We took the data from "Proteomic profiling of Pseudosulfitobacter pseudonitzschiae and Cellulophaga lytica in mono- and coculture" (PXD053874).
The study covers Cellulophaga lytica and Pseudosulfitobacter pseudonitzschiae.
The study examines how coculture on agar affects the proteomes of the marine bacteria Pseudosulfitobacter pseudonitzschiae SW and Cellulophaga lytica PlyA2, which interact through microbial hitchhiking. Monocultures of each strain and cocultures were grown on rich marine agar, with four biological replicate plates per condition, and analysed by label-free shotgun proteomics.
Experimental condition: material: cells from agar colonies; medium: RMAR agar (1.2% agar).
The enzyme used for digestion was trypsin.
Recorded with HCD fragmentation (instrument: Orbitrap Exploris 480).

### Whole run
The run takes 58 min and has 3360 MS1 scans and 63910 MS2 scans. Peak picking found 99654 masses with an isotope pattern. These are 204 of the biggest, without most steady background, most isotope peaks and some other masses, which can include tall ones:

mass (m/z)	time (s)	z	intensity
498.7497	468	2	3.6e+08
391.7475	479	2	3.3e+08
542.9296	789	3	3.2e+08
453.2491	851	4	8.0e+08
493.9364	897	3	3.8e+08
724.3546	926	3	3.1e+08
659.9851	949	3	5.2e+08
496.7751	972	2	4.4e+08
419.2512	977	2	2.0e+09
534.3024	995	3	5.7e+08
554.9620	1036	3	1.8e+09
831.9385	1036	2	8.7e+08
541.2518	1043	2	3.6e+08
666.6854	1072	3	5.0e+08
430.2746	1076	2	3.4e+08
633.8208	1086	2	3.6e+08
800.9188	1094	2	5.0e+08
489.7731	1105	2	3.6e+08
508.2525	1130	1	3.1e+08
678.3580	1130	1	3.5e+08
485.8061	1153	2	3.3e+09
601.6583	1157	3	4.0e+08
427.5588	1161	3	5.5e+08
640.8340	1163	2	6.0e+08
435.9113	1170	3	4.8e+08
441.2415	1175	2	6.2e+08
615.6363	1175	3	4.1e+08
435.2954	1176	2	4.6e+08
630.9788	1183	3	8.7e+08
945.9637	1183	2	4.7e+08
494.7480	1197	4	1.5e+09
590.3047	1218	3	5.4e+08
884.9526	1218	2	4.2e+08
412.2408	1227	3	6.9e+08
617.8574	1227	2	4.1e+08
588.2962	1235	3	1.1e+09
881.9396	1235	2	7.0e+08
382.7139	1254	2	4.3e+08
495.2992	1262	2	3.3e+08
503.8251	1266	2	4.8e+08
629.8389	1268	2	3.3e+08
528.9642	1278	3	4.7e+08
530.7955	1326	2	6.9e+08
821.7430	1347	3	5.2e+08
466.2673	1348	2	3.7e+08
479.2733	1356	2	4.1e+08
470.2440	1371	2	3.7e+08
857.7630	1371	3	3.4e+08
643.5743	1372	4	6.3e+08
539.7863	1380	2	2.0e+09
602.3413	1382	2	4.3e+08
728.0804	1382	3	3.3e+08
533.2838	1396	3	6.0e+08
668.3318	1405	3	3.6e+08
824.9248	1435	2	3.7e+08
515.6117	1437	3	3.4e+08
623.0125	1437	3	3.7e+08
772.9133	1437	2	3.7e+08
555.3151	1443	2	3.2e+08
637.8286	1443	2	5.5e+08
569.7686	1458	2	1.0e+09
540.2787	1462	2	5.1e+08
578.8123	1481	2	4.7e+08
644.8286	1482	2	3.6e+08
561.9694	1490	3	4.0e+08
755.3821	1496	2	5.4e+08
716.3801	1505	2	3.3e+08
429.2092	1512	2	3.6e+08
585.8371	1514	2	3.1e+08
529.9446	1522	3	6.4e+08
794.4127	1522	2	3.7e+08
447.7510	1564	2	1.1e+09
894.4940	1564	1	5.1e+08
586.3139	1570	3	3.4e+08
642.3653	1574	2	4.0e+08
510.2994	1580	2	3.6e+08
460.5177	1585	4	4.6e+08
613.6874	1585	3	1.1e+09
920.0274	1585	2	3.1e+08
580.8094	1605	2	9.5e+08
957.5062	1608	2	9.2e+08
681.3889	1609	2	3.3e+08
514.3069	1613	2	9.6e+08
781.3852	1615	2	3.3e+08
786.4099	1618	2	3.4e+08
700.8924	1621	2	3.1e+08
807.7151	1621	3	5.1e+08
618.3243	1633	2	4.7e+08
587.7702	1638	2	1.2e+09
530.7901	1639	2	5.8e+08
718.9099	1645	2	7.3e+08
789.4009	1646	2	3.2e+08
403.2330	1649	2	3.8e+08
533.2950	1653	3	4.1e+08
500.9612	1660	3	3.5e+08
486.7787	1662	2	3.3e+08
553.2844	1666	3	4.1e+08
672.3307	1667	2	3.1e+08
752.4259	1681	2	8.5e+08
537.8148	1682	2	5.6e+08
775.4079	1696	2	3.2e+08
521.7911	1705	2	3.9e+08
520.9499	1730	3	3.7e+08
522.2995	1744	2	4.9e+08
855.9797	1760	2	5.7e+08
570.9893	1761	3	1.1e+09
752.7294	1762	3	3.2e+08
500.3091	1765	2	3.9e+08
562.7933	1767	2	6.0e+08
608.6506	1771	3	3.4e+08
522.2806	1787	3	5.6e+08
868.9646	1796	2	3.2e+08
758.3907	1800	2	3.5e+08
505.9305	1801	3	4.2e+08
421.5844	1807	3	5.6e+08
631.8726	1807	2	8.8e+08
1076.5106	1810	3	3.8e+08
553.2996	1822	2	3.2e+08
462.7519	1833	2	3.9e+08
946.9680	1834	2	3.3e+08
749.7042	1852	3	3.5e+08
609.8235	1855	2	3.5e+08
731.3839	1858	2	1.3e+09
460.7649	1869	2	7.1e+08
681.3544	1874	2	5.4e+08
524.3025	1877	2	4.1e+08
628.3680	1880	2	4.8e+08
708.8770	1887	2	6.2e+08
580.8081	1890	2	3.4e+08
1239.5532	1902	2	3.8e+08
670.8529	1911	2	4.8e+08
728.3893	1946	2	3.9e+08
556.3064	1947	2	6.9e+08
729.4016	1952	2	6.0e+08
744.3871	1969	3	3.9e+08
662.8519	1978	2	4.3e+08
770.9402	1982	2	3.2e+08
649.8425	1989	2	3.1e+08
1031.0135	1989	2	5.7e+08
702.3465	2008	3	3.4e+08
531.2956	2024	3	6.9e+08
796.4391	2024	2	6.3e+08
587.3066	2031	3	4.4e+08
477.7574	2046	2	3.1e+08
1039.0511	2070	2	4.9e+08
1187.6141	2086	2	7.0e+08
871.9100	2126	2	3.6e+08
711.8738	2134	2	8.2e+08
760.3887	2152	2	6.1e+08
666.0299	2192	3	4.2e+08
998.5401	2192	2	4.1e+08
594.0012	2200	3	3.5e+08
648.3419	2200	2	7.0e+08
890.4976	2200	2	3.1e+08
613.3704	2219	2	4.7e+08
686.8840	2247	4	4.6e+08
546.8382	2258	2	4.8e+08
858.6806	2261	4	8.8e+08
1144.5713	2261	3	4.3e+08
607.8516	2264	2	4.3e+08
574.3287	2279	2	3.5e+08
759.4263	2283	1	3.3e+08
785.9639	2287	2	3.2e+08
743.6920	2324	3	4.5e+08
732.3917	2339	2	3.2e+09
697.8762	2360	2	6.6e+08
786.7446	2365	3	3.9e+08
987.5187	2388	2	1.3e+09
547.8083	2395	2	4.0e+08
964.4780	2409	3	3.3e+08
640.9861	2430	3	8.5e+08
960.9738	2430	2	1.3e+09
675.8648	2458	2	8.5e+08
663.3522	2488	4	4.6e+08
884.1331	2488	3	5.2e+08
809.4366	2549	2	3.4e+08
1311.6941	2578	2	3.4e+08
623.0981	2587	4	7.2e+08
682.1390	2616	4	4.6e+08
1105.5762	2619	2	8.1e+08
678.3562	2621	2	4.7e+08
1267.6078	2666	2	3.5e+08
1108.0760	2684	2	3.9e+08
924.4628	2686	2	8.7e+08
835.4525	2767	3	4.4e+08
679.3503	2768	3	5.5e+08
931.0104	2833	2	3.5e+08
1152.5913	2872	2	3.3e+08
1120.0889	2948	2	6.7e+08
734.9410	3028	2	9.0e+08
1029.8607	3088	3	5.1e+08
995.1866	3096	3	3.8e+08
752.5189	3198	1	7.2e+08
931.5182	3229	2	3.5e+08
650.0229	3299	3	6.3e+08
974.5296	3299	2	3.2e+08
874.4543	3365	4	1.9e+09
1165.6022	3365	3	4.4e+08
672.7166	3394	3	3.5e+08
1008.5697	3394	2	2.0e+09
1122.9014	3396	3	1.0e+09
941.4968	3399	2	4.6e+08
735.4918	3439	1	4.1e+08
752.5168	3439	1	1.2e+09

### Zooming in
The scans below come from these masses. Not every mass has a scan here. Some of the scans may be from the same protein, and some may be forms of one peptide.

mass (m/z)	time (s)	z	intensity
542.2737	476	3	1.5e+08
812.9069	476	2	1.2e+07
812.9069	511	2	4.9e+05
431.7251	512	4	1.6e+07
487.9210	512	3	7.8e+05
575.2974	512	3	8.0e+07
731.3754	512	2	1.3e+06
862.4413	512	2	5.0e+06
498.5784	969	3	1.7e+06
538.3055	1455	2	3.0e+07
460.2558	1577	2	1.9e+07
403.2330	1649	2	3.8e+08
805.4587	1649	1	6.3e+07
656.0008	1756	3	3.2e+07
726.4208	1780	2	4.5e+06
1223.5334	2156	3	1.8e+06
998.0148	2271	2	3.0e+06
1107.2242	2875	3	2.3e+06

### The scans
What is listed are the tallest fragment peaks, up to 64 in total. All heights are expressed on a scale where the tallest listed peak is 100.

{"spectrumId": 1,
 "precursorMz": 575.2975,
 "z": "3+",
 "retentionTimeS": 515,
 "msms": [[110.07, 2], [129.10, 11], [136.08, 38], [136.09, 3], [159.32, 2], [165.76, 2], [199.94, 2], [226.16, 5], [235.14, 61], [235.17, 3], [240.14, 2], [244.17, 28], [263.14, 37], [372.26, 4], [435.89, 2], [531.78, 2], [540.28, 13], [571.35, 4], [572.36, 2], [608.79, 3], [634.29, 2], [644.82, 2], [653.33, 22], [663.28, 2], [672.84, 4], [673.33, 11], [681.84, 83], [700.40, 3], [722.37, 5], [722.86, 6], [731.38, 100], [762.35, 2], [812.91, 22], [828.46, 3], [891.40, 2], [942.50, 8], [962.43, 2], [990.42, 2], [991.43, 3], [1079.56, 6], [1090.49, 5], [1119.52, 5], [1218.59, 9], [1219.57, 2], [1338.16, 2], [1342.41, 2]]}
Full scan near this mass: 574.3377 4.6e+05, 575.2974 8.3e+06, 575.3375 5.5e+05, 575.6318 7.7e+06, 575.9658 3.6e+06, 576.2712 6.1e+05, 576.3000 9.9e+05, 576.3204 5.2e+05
Labelled peaks: 244.17 is y2, 372.26 is y3, 571.35 is y5, 700.40 is y6, 828.46 is y7, 942.50 is y8, 1079.56 is y9, 540.28 is y9++, 653.33 is y11++, 681.84 is y12++, 731.38 is y13++, 812.91 is y14++, 263.14 is b2, 129.10 is y1-H2O, 226.16 is y2-H2O, 644.82 is y11-NH3++, 672.84 is y12-H2O++, 673.33 is y12-NH3++, 722.37 is y13-H2O++, 722.86 is y13-NH3++, 235.14 is a2, 110.07 is imm. H, 136.08 is imm. Y
Plausible peptides: {"VYVGPEHNQEAQKPK": "very high, 99%"}
Protein: Large ribosomal subunit protein uL13 (rplM, F0RC30)

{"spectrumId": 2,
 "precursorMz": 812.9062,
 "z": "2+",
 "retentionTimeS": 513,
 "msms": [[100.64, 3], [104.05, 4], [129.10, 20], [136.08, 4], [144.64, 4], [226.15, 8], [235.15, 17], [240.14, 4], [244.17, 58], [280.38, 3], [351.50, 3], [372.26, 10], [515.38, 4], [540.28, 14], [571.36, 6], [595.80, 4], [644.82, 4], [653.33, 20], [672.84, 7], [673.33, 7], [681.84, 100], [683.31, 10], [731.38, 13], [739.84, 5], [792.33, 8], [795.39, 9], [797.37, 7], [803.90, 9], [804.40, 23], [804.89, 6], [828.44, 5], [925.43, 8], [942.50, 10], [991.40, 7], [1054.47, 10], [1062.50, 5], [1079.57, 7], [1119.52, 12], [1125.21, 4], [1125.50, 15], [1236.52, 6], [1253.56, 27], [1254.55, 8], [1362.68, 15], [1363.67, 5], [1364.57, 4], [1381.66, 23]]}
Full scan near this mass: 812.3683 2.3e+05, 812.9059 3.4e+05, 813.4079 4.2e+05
Against scan 1, this peptide measures about 99.07 Da lighter. The two peak together, so the shorter may have broken off the longer in the ion source. Shared peaks include scan 1's y5, y7, y8, y9, y9++, y11++, y12++ and y13++.
Labelled peaks: 244.17 is y2, 372.26 is y3, 571.36 is y5, 828.44 is y7, 942.50 is y8, 1079.57 is y9, 540.28 is y9++, 653.33 is y11++, 1362.68 is y12, 681.84 is y12++, 731.38 is y13++, 683.31 is b6, 797.37 is b7, 925.43 is b8, 1054.47 is b9, 1125.50 is b10, 1253.56 is b11, 1381.66 is b12, 739.84 is b13++, 129.10 is y1-H2O, 226.15 is y2-H2O, 595.80 is y10-H2O++, 644.82 is y11-NH3++, 672.84 is y12-H2O++, 673.33 is y12-NH3++, 1236.52 is b11-NH3, 235.15 is a2, 803.90 is precursor-H2O++, 804.40 is precursor-NH3++, 136.08 is imm. Y
Plausible peptides: {"YVGPEHNQEAQKPK": "very high, 99%"}
Protein: Large ribosomal subunit protein uL13 (rplM, F0RC30)

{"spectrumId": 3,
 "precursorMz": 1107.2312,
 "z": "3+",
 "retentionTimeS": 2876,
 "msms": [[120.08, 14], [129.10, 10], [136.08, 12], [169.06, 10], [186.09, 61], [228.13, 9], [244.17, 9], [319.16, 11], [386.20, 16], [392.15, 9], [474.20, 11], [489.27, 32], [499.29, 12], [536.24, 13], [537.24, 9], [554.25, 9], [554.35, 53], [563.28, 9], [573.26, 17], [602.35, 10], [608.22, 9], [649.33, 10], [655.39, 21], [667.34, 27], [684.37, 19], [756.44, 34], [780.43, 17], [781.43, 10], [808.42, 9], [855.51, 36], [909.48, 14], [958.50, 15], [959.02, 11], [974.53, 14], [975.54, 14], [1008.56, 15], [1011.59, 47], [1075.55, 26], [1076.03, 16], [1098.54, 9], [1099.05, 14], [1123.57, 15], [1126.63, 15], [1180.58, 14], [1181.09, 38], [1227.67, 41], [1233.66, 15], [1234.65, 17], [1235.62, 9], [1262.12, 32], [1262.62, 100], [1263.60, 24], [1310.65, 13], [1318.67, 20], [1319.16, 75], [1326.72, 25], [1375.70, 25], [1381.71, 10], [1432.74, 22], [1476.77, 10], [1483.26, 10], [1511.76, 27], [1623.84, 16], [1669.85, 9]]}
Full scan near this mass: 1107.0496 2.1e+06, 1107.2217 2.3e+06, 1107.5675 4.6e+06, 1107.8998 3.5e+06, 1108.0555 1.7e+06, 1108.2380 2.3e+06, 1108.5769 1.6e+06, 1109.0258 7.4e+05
Labelled peaks: 244.17 is y2, 554.35 is y5, 655.39 is y6, 756.44 is y7, 855.51 is y8, 1011.59 is y10, 1126.63 is y11, 1227.67 is y12, 1326.72 is y13, 1669.85 is y16, 958.50 is y18++, 1180.58 is y22++, 1262.12 is y23++, 1318.67 is y24++, 186.09 is b2, 684.37 is b7, 1075.55 is b10, 129.10 is y1-H2O, 169.06 is b2-NH3, 554.25 is b6-NH3, 667.34 is b7-NH3, 780.43 is b8-NH3, 228.13 is internal NI, 386.20 is internal NIGT, 392.15 is internal FDE, 120.08 is imm. F, 136.08 is imm. Y, 1181.09 is y22++ isotope
Plausible peptides: {"ANIGTNLLYDDDVVFDEVVTDGVVTTPGRPK": "very high, 99%"}
Protein: DUF3078 domain-containing protein (Celly_1650, F0RAR8)

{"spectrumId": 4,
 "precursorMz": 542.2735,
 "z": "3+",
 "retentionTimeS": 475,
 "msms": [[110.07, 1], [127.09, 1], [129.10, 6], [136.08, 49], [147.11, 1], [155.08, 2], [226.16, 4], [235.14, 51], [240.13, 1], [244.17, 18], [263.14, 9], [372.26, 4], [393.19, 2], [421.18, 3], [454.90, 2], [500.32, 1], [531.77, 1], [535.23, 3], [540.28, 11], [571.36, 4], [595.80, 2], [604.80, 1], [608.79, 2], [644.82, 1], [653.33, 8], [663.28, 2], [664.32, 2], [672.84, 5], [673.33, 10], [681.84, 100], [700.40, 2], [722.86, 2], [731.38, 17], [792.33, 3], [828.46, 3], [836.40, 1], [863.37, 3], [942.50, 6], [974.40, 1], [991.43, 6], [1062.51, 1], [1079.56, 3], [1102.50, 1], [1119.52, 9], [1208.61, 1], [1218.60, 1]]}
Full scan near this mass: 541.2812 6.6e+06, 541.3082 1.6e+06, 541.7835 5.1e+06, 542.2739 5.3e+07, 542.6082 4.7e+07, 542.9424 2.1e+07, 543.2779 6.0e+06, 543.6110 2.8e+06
The same neutral mass as scan 2, in a different charge state. The peaks in common include scan 2's y5, y7, y8, y9, y9++, y11++, y12++ and y13++.
Labelled peaks: 147.11 is y1, 244.17 is y2, 372.26 is y3, 500.32 is y4, 571.36 is y5, 700.40 is y6, 828.46 is y7, 942.50 is y8, 1079.56 is y9, 540.28 is y9++, 1208.61 is y10, 604.80 is y10++, 653.33 is y11++, 681.84 is y12++, 454.90 is y12+++, 731.38 is y13++, 263.14 is b2, 129.10 is y1-H2O, 226.16 is y2-H2O, 531.77 is y9-NH3++, 595.80 is y10-H2O++, 644.82 is y11-NH3++, 672.84 is y12-H2O++, 673.33 is y12-NH3++, 722.86 is y13-NH3++, 235.14 is a2, 127.09 is internal GP-CO, 155.08 is internal GP, 421.18 is internal GPEH, 110.07 is imm. H, 136.08 is imm. Y
Plausible peptides: {"YVGPEHNQEAQKPK": "very high, 99%"}
Protein: Large ribosomal subunit protein uL13 (rplM, F0RC30)

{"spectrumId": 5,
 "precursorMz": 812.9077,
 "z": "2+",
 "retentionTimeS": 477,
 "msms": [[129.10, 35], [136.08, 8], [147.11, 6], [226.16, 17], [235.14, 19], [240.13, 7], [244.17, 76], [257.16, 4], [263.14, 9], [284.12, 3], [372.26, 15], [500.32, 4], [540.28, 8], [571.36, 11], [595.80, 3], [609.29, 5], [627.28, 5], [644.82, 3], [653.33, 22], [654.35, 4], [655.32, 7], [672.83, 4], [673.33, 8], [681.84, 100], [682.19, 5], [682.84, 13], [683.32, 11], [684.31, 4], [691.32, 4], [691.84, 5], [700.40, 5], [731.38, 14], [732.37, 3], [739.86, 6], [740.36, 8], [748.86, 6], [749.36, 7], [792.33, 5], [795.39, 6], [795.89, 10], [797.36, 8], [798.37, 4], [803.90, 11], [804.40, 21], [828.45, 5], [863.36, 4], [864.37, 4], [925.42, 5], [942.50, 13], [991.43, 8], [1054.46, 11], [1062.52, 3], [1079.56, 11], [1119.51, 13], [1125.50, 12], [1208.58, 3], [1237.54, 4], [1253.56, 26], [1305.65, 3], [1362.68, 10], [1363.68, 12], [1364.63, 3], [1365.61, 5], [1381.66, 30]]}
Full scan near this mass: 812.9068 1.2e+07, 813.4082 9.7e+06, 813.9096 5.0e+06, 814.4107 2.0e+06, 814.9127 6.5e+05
The same neutral mass as scan 4, in a different charge state and at about the same time. Shared peaks include scan 4's y7, y8, y9, y9++, y10, y11++, y12++ and y13++.
Labelled peaks: 147.11 is y1, 244.17 is y2, 372.26 is y3, 500.32 is y4, 571.36 is y5, 700.40 is y6, 828.45 is y7, 942.50 is y8, 1079.56 is y9, 540.28 is y9++, 1208.58 is y10, 1305.65 is y11, 653.33 is y11++, 1362.68 is y12, 681.84 is y12++, 731.38 is y13++, 263.14 is b2, 683.32 is b6, 797.36 is b7, 925.42 is b8, 1054.46 is b9, 1125.50 is b10, 1253.56 is b11, 627.28 is b11++, 1381.66 is b12, 691.32 is b12++, 739.86 is b13++, 129.10 is y1-H2O, 226.16 is y2-H2O, 1062.52 is y9-NH3, 595.80 is y10-H2O++, 644.82 is y11-NH3++, 672.83 is y12-H2O++, 673.33 is y12-NH3++, 1364.63 is b12-NH3, 235.14 is a2, 655.32 is a6, 803.90 is precursor-H2O++, 804.40 is precursor-NH3++, 257.16 is internal QK, 136.08 is imm. Y, 740.36 is b13++ isotope, 1363.68 is y12 isotope
Plausible peptides: {"YVGPEHNQEAQKPK": "very high, 99%"}
Protein: Large ribosomal subunit protein uL13 (rplM, F0RC30)

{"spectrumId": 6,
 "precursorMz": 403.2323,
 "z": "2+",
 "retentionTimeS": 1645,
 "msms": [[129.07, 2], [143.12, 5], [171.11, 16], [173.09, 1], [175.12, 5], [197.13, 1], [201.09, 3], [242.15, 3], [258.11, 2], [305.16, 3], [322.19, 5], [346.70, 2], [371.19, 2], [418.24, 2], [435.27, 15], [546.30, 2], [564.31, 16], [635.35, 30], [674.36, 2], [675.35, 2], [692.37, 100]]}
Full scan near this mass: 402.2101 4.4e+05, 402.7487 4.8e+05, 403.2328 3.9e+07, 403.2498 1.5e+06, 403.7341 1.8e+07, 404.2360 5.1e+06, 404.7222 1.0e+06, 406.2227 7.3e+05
Labelled peaks: 175.12 is y1, 322.19 is y2, 435.27 is y3, 564.31 is y4, 635.35 is y5, 692.37 is y6, 171.11 is b2, 242.15 is b3, 371.19 is b4, 305.16 is y2-NH3, 418.24 is y3-NH3, 546.30 is y4-H2O, 674.36 is y6-H2O, 675.35 is y6-NH3, 143.12 is a2, 129.07 is internal GA, 173.09 is internal AE-CO, 201.09 is internal AE, 258.11 is internal GAE
Plausible peptides: {"LGAELFR": "very high, 99%"}
Protein: Large ribosomal subunit protein uL13 (rplM, F0RC30)

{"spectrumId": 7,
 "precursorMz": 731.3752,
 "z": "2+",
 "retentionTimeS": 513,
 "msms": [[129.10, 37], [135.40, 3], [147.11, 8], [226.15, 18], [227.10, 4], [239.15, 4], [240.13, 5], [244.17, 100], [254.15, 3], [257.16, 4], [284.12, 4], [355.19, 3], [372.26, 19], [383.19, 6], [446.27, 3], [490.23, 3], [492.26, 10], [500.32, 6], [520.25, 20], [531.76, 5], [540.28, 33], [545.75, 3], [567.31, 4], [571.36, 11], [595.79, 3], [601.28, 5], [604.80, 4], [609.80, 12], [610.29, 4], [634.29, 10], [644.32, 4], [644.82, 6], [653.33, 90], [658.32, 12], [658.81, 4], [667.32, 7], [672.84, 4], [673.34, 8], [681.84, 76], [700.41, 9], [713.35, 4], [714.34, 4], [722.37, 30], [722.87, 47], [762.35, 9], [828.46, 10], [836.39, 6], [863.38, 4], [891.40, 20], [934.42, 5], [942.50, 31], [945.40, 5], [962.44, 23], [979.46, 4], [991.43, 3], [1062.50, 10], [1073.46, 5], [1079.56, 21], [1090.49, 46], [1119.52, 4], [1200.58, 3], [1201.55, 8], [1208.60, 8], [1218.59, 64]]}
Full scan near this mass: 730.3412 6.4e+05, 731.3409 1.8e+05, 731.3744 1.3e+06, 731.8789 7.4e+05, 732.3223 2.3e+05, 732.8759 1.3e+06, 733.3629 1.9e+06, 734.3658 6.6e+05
Relative to scan 2, this peptide measures about 163.06 Da lighter. The two peak together, so the shorter may have broken off the longer in the ion source. Recurring here: scan 2's y3, y5, y7, y8, y9, y9++, y11++ and y12++. Moved by the same mass: that scan's b6 to 520.25 (b5 here), b7 to 634.29 (b6 here), b9 to 891.40 (b8 here), b10 to 962.44 (b9 here), b11 to 1090.49 (b10 here).
Labelled peaks: 147.11 is y1, 244.17 is y2, 372.26 is y3, 500.32 is y4, 571.36 is y5, 700.41 is y6, 828.46 is y7, 942.50 is y8, 1079.56 is y9, 540.28 is y9++, 1208.60 is y10, 604.80 is y10++, 653.33 is y11++, 681.84 is y12++, 254.15 is b3, 383.19 is b4, 520.25 is b5, 634.29 is b6, 762.35 is b7, 891.40 is b8, 962.44 is b9, 1090.49 is b10, 545.75 is b10++, 1218.59 is b11, 609.80 is b11++, 658.32 is b12++, 595.79 is y10-H2O++, 644.32 is y11-H2O++, 644.82 is y11-NH3++, 672.84 is y12-H2O++, 945.40 is b9-NH3, 1073.46 is b10-NH3, 1200.58 is b11-H2O, 601.28 is b11-NH3++, 129.10 is a2, 226.15 is a3, 492.26 is a5, 1062.50 is a10, 722.37 is precursor-H2O++, 722.87 is precursor-NH3++, 227.10 is internal PE, 257.16 is internal QK, 284.12 is internal GPE
Plausible peptides: {"VGPEHNQEAQKPK": "very high, 99%"}
Protein: Large ribosomal subunit protein uL13 (rplM, F0RC30)

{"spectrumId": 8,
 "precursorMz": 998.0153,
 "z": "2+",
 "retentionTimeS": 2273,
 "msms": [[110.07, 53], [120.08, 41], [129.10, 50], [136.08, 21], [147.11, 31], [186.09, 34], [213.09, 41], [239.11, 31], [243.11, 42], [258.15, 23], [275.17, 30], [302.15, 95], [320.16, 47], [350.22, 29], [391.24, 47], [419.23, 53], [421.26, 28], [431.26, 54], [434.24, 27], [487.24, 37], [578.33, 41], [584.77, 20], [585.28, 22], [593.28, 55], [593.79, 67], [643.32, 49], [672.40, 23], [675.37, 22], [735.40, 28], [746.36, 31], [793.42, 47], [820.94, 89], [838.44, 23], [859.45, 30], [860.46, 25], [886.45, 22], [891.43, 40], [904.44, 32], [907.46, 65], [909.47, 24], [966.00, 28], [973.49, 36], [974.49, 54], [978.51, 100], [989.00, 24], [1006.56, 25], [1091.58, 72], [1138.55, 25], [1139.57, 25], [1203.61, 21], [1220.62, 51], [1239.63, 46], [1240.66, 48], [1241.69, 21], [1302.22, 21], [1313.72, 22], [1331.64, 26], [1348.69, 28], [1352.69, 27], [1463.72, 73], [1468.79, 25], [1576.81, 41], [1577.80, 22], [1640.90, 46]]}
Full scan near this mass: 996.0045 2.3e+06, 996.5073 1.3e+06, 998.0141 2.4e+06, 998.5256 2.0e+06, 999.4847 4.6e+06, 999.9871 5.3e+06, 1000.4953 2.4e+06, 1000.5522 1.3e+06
Labelled peaks: 147.11 is y1, 275.17 is y2, 431.26 is y4, 578.33 is y5, 793.42 is y8, 907.46 is y9, 978.51 is y10, 1091.58 is y11, 1220.62 is y12, 1348.69 is y13, 1463.72 is y14, 1576.81 is y15, 838.44 is y16++, 320.16 is b3, 419.23 is b4, 904.44 is b8, 129.10 is y1-H2O, 258.15 is y2-NH3, 1203.61 is y12-NH3, 1331.64 is y13-NH3, 302.15 is b3-H2O, 391.24 is a4, 989.00 is precursor-H2O++, 186.09 is internal AN, 120.08 is imm. F
Plausible peptides: {"ATFVLDQELANSGAFGVQK": "very high, 99%"}
Protein: DUF3078 domain-containing protein (Celly_1650, F0RAR8)

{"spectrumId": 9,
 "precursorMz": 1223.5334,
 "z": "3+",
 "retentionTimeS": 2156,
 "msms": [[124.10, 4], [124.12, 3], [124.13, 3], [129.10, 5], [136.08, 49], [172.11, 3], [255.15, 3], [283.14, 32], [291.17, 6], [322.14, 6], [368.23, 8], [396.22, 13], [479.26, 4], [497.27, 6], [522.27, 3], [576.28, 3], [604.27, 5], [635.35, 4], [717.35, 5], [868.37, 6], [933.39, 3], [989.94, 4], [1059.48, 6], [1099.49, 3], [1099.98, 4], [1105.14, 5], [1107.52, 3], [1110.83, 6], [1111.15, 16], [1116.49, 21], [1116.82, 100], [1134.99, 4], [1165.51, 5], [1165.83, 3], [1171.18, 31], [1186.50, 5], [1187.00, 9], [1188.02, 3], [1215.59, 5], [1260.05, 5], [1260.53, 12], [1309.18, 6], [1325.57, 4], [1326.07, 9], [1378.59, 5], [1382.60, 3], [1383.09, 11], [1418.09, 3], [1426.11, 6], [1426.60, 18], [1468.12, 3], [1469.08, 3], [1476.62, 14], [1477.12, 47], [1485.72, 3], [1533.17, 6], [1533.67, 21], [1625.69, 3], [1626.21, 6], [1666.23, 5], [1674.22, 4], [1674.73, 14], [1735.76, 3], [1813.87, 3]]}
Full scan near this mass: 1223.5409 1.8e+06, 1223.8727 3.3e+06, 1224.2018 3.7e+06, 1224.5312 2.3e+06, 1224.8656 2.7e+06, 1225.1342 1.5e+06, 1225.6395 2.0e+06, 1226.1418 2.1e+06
Labelled peaks: no assignments
Plausible peptides: not identified

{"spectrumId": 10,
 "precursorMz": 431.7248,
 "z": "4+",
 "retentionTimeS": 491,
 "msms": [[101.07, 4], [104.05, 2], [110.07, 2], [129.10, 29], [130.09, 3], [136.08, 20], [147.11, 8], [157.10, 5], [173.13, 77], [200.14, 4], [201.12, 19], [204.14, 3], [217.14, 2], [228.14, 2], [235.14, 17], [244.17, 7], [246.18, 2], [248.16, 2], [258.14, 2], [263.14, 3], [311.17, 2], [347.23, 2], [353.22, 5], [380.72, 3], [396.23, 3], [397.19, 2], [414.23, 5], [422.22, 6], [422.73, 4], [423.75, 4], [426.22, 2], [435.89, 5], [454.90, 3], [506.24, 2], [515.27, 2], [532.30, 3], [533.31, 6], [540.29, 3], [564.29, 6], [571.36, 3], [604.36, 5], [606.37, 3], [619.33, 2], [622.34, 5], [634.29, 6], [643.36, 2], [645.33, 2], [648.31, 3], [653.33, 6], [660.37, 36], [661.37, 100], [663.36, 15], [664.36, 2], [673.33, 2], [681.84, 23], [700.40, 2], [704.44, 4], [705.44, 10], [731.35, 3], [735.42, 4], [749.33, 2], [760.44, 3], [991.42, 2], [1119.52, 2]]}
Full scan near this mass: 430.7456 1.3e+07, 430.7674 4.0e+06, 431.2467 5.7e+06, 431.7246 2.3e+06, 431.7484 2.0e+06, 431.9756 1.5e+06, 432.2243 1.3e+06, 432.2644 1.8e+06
The same neutral mass as scan 1, in a different charge state and at about the same time. Shared peaks include that scan's b2, y2, y5, y6, y9++, y11++ and y12++.
Labelled peaks: 147.11 is y1, 244.17 is y2, 571.36 is y5, 700.40 is y6, 540.29 is y9++, 653.33 is y11++, 435.89 is y11+++, 681.84 is y12++, 454.90 is y12+++, 263.14 is b2, 129.10 is y1-H2O, 130.09 is y1-NH3, 673.33 is y12-NH3++, 235.14 is a2, 101.07 is imm. Q, 110.07 is imm. H, 136.08 is imm. Y
Plausible peptides: {"VYVGPEHNQEAQKPK": "very high, 99%"}
Protein: Large ribosomal subunit protein uL13 (rplM, F0RC30)

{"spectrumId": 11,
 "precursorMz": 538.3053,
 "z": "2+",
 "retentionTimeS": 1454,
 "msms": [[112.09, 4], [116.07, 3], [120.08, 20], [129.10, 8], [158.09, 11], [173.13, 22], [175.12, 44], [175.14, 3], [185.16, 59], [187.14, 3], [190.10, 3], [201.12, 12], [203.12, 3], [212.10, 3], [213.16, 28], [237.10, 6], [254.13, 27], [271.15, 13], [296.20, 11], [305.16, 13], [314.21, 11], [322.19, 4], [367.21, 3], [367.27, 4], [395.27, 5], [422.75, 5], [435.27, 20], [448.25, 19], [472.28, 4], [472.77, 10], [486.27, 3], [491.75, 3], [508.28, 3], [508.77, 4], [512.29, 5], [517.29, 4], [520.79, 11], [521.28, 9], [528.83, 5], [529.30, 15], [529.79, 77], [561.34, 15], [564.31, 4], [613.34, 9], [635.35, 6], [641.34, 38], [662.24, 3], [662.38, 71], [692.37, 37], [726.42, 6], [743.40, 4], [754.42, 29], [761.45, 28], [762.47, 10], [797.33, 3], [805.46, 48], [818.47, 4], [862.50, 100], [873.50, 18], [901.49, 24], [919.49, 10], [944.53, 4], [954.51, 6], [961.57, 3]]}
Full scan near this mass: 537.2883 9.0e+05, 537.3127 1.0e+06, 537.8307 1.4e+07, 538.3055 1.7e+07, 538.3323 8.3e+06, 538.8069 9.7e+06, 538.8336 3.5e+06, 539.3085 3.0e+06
Compared with scan 6, this peptide measures about 270.15 Da heavier. Recurring here: scan 6's y1, y2, y3, y4, y5 and y6. Moved by the same mass: that scan's b3 to 512.29 (b5 here), b4 to 641.34 (b6 here).
Labelled peaks: 175.12 is y1, 322.19 is y2, 435.27 is y3, 564.31 is y4, 635.35 is y5, 692.37 is y6, 805.46 is y7, 961.57 is y8, 271.15 is b2, 512.29 is b5, 641.34 is b6, 754.42 is b7, 901.49 is b8, 158.09 is y1-NH3, 305.16 is y2-NH3, 944.53 is y8-NH3, 472.28 is y8-H2O++, 472.77 is y8-NH3++, 254.13 is b2-NH3, 367.21 is b3-NH3, 613.34 is a6, 873.50 is a8, 529.30 is precursor-H2O++, 529.79 is precursor-NH3++, 112.09 is imm. R-NH3, 120.08 is imm. F
Plausible peptides: {"NRLGAELFR": "very high, 99%"}
Protein: Large ribosomal subunit protein uL13 (rplM, F0RC30)

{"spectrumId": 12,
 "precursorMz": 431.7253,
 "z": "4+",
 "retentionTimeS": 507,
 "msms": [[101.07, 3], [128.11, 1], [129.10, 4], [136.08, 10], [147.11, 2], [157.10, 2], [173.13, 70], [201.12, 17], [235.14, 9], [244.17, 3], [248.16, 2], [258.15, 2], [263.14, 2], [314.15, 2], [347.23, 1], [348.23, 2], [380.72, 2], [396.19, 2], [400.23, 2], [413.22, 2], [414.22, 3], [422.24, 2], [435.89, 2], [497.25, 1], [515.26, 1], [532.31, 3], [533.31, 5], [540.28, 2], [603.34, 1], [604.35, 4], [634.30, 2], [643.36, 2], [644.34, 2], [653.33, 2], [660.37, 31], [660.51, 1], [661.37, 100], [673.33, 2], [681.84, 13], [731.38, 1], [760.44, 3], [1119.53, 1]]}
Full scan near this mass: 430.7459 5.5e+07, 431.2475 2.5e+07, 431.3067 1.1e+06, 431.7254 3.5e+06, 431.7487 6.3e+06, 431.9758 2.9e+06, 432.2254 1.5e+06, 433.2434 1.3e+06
Same neutral mass as scan 1, in a different charge state and at about the same time. Recurring here: that scan's b2, y2, y9++, y11++, y12++ and y13++.
Labelled peaks: 147.11 is y1, 244.17 is y2, 540.28 is y9++, 653.33 is y11++, 435.89 is y11+++, 681.84 is y12++, 731.38 is y13++, 263.14 is b2, 129.10 is y1-H2O, 673.33 is y12-NH3++, 235.14 is a2, 101.07 is imm. Q, 136.08 is imm. Y
Plausible peptides: {"VYVGPEHNQEAQKPK": "high, 90%"}
Protein: Large ribosomal subunit protein uL13 (rplM, F0RC30)
Probably mixed in: TVGAGQVTK, 2+, precursor 430.75. Ions: 201.12 is b2, 248.16 is y2, 258.15 is b3, 347.23 is y3, 532.31 is y5, 603.34 is y6, 660.37 is y7

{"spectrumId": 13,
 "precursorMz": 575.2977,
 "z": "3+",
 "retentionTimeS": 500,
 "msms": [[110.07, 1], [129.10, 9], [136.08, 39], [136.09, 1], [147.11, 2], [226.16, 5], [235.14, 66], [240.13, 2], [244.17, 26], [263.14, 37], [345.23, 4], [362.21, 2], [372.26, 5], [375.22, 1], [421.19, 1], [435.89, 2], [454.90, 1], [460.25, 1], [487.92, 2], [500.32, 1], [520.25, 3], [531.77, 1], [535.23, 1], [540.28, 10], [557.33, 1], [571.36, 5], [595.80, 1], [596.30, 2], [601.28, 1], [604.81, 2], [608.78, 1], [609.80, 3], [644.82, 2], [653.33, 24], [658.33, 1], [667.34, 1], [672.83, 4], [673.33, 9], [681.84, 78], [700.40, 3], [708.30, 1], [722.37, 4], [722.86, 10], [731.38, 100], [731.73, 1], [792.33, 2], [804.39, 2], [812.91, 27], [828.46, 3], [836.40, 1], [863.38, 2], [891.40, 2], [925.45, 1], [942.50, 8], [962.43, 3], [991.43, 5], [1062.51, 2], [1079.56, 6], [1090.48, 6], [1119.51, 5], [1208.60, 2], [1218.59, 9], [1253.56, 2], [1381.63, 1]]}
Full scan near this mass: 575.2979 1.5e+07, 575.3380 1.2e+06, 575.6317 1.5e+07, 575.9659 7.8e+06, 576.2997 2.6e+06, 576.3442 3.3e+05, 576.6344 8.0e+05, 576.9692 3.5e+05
The same precursor as scan 1 and at about the same time. Shared peaks include that scan's y7, y8, y9, y9++, y11++, y12++, y13++ and y14++.
Labelled peaks: 147.11 is y1, 244.17 is y2, 372.26 is y3, 500.32 is y4, 571.36 is y5, 700.40 is y6, 828.46 is y7, 942.50 is y8, 1079.56 is y9, 540.28 is y9++, 1208.60 is y10, 604.81 is y10++, 653.33 is y11++, 681.84 is y12++, 731.38 is y13++, 487.92 is y13+++, 812.91 is y14++, 263.14 is b2, 362.21 is b3, 129.10 is y1-H2O, 226.16 is y2-H2O, 531.77 is y9-NH3++, 595.80 is y10-H2O++, 596.30 is y10-NH3++, 644.82 is y11-NH3++, 672.83 is y12-H2O++, 673.33 is y12-NH3++, 722.37 is y13-H2O++, 722.86 is y13-NH3++, 804.39 is y14-NH3++, 235.14 is a2, 421.19 is internal GPEH, 110.07 is imm. H, 136.08 is imm. Y
Plausible peptides: {"VYVGPEHNQEAQKPK": "very high, 99%"}
Protein: Large ribosomal subunit protein uL13 (rplM, F0RC30)

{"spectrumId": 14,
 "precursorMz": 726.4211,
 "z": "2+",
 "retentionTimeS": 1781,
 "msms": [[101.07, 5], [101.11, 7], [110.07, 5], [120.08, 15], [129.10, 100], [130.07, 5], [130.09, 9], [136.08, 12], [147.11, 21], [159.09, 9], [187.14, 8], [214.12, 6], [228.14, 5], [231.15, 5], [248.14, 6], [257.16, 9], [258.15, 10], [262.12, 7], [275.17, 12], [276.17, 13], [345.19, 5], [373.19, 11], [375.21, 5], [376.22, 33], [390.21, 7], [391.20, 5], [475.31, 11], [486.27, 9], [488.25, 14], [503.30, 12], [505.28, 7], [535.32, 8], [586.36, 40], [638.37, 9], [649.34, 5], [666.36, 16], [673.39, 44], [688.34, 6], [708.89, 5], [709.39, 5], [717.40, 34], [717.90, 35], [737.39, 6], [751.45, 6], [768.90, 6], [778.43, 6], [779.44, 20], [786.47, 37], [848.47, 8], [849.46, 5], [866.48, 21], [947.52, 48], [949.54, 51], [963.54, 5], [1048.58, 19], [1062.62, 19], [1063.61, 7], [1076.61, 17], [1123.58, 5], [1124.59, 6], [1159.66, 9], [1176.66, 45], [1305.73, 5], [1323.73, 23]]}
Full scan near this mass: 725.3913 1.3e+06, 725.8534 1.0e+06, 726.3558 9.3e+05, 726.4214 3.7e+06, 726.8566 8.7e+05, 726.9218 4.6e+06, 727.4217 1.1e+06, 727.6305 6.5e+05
Labelled peaks: 147.11 is y1, 275.17 is y2, 376.22 is y3, 586.36 is y5, 673.39 is y6, 786.47 is y7, 949.54 is y8, 1062.62 is y9, 1176.66 is y10, 1323.73 is y11, 276.17 is b2, 390.21 is b3, 503.30 is b4, 666.36 is b5, 779.44 is b6, 866.48 is b7, 963.54 is b8, 1076.61 is b9, 1305.73 is b11, 129.10 is y1-H2O, 130.09 is y1-NH3, 257.16 is y2-H2O, 258.15 is y2-NH3, 373.19 is b3-NH3, 486.27 is b4-NH3, 649.34 is b5-NH3, 848.47 is b7-H2O, 1159.66 is b10-H2O, 101.11 is a1, 475.31 is a4, 638.37 is a5, 751.45 is a6, 717.90 is precursor-NH3++, 228.14 is internal NL, 262.12 is internal FN, 375.21 is internal FNL, 391.20 is internal NLY, 101.07 is imm. Q, 120.08 is imm. F, 136.08 is imm. Y
Plausible peptides: {"KFNLYISPITQK": "very high, 99%"}
Protein: DUF3078 domain-containing protein (Celly_1650, F0RAR8)
Probably mixed in: QFKTPISDFGAIK, 2+, precursor 726.40. Ions: 505.28 is b4, 535.32 is y5, 737.39 is y7, 947.52 is y9, 1048.58 is y10

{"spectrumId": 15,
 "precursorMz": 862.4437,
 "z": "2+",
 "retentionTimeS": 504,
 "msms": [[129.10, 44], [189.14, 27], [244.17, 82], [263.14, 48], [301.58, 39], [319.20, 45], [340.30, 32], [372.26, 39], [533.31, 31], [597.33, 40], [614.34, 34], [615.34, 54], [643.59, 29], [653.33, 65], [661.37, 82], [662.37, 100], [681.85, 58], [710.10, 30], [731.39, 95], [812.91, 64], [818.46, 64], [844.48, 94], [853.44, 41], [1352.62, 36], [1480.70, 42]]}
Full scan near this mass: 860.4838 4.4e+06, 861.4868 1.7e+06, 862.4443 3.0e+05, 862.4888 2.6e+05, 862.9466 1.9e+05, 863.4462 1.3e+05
Same neutral mass as scan 12, at another charge and at about the same time. Shared peaks include scan 12's b2, y2, y11++, y12++ and y13++.
Labelled peaks: 244.17 is y2, 372.26 is y3, 653.33 is y11++, 681.85 is y12++, 731.39 is y13++, 812.91 is y14++, 263.14 is b2, 1352.62 is b12, 1480.70 is b13, 129.10 is y1-H2O, 853.44 is precursor-H2O++
Plausible peptides: {"VYVGPEHNQEAQKPK": "high, 90%"}
Protein: Large ribosomal subunit protein uL13 (rplM, F0RC30)

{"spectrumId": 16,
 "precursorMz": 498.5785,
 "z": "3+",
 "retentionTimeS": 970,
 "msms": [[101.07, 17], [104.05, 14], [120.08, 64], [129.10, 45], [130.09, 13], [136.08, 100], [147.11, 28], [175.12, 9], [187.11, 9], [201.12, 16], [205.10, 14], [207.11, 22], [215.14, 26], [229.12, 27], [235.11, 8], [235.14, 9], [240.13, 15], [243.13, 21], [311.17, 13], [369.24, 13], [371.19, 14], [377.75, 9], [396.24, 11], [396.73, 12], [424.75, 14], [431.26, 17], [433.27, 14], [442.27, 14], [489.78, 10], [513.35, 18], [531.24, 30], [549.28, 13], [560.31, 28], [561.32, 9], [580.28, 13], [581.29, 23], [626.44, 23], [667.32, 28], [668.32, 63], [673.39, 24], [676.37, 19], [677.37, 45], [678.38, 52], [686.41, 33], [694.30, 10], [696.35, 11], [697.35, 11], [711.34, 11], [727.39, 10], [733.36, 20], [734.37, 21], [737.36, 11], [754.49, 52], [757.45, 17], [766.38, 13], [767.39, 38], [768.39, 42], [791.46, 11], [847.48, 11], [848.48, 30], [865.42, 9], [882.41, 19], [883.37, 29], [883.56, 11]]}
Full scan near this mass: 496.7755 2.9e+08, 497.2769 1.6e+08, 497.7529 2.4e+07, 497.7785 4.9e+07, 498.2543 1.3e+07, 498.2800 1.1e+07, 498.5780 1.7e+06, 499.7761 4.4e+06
Labelled peaks: 147.11 is y1, 235.11 is b2, 129.10 is y1-H2O, 130.09 is y1-NH3, 207.11 is a2, 101.07 is imm. Q, 136.08 is imm. Y
Plausible peptides: {"YAYGQDYHHVIK": "low, 60%", "none of these": "low, 40%"}
Protein: Epoxyqueuosine reductase (queG, F0RCK0), if the peptide is right
Probably mixed in: IEQLLRPK, 2+, precursor 498.81. Ions: 243.13 is b2, 371.19 is b3, 513.35 is y4, 626.44 is y5, 754.49 is y6

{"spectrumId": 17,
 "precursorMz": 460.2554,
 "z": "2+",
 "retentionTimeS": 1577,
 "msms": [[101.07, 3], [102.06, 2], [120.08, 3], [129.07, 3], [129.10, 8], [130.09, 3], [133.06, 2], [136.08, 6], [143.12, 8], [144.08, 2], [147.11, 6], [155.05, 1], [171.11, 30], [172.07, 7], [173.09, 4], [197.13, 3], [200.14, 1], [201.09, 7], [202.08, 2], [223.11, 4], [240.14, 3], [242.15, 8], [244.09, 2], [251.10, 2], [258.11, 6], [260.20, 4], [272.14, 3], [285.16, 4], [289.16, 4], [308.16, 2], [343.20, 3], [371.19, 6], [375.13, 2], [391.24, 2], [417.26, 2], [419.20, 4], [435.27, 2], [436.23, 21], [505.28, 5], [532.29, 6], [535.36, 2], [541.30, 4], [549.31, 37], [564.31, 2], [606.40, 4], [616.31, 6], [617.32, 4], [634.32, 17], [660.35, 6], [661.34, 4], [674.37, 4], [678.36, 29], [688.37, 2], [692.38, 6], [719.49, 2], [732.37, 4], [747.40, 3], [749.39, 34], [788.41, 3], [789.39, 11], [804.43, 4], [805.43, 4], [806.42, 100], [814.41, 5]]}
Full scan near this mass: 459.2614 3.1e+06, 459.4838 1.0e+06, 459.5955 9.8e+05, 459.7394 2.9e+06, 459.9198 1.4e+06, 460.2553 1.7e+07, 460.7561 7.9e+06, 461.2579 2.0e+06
Against scan 6, the neutral mass is about 114.05 Da heavier. Shared peaks include scan 6's b2, b3 and b4. Moved by the same mass: that scan's y1 to 289.16 (y2 here), y2 to 436.23 (y3 here), y3 to 549.31 (y4 here), y4 to 678.36 (y5 here), y5 to 749.39 (y6 here).
Labelled peaks: 133.06 is y1, 289.16 is y2, 436.23 is y3, 549.31 is y4, 678.36 is y5, 749.39 is y6, 806.42 is y7, 171.11 is b2, 242.15 is b3, 371.19 is b4, 272.14 is y2-NH3, 419.20 is y3-NH3, 532.29 is y4-NH3, 660.35 is y5-H2O, 661.34 is y5-NH3, 732.37 is y6-NH3, 788.41 is y7-H2O, 789.39 is y7-NH3, 143.12 is a2, 343.20 is a4, 101.07 is internal GA-CO, 129.07 is internal GA, 173.09 is internal AE-CO, 201.09 is internal AE, 258.11 is internal GAE, 417.26 is internal LFR, 102.06 is imm. E, 120.08 is imm. F
Plausible peptides: {"LGAELFRN": "very high, 99%"}
Protein: Large ribosomal subunit protein uL13 (rplM, F0RC30)

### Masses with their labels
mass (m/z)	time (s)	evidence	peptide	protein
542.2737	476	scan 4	YVGPEHNQEAQKPK	rplM
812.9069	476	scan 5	YVGPEHNQEAQKPK	rplM
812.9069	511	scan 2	YVGPEHNQEAQKPK	rplM
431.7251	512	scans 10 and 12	VYVGPEHNQEAQKPK	rplM
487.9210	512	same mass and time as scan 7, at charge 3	VGPEHNQEAQKPK	rplM
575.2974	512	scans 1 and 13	VYVGPEHNQEAQKPK	rplM
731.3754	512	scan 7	VGPEHNQEAQKPK	rplM
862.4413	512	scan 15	VYVGPEHNQEAQKPK	rplM
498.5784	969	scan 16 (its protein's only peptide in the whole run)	YAYGQDYHHVIK (uncertain)	queG, if the peptide is right (rests on one peptide)
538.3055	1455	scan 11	NRLGAELFR	rplM
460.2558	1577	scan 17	LGAELFRN	rplM
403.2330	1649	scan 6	LGAELFR	rplM
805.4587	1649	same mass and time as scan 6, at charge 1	LGAELFR	rplM
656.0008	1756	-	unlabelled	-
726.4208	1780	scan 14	KFNLYISPITQK	DUF3078 domain-containing protein (F0RAR8)
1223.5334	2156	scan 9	unlabelled	-
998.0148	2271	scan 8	ATFVLDQELANSGAFGVQK	DUF3078 domain-containing protein (F0RAR8)
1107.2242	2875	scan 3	ANIGTNLLYDDDVVFDEVVTDGVVTTPGRPK	DUF3078 domain-containing protein (F0RAR8)

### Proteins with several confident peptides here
- Scans 1, 2, 4, 5, 6, 7, 10, 11, 12, 13, 15 and 17: 6 peptides of Large ribosomal subunit protein uL13 (rplM, F0RC30). These scans cover residues 117-126 and 129-143 of its 150 residues.
- Scans 3, 8 and 14: 3 peptides of DUF3078 domain-containing protein (Celly_1650, F0RAR8). These scans cover residues 218-248 and 321-351 of its 366 residues.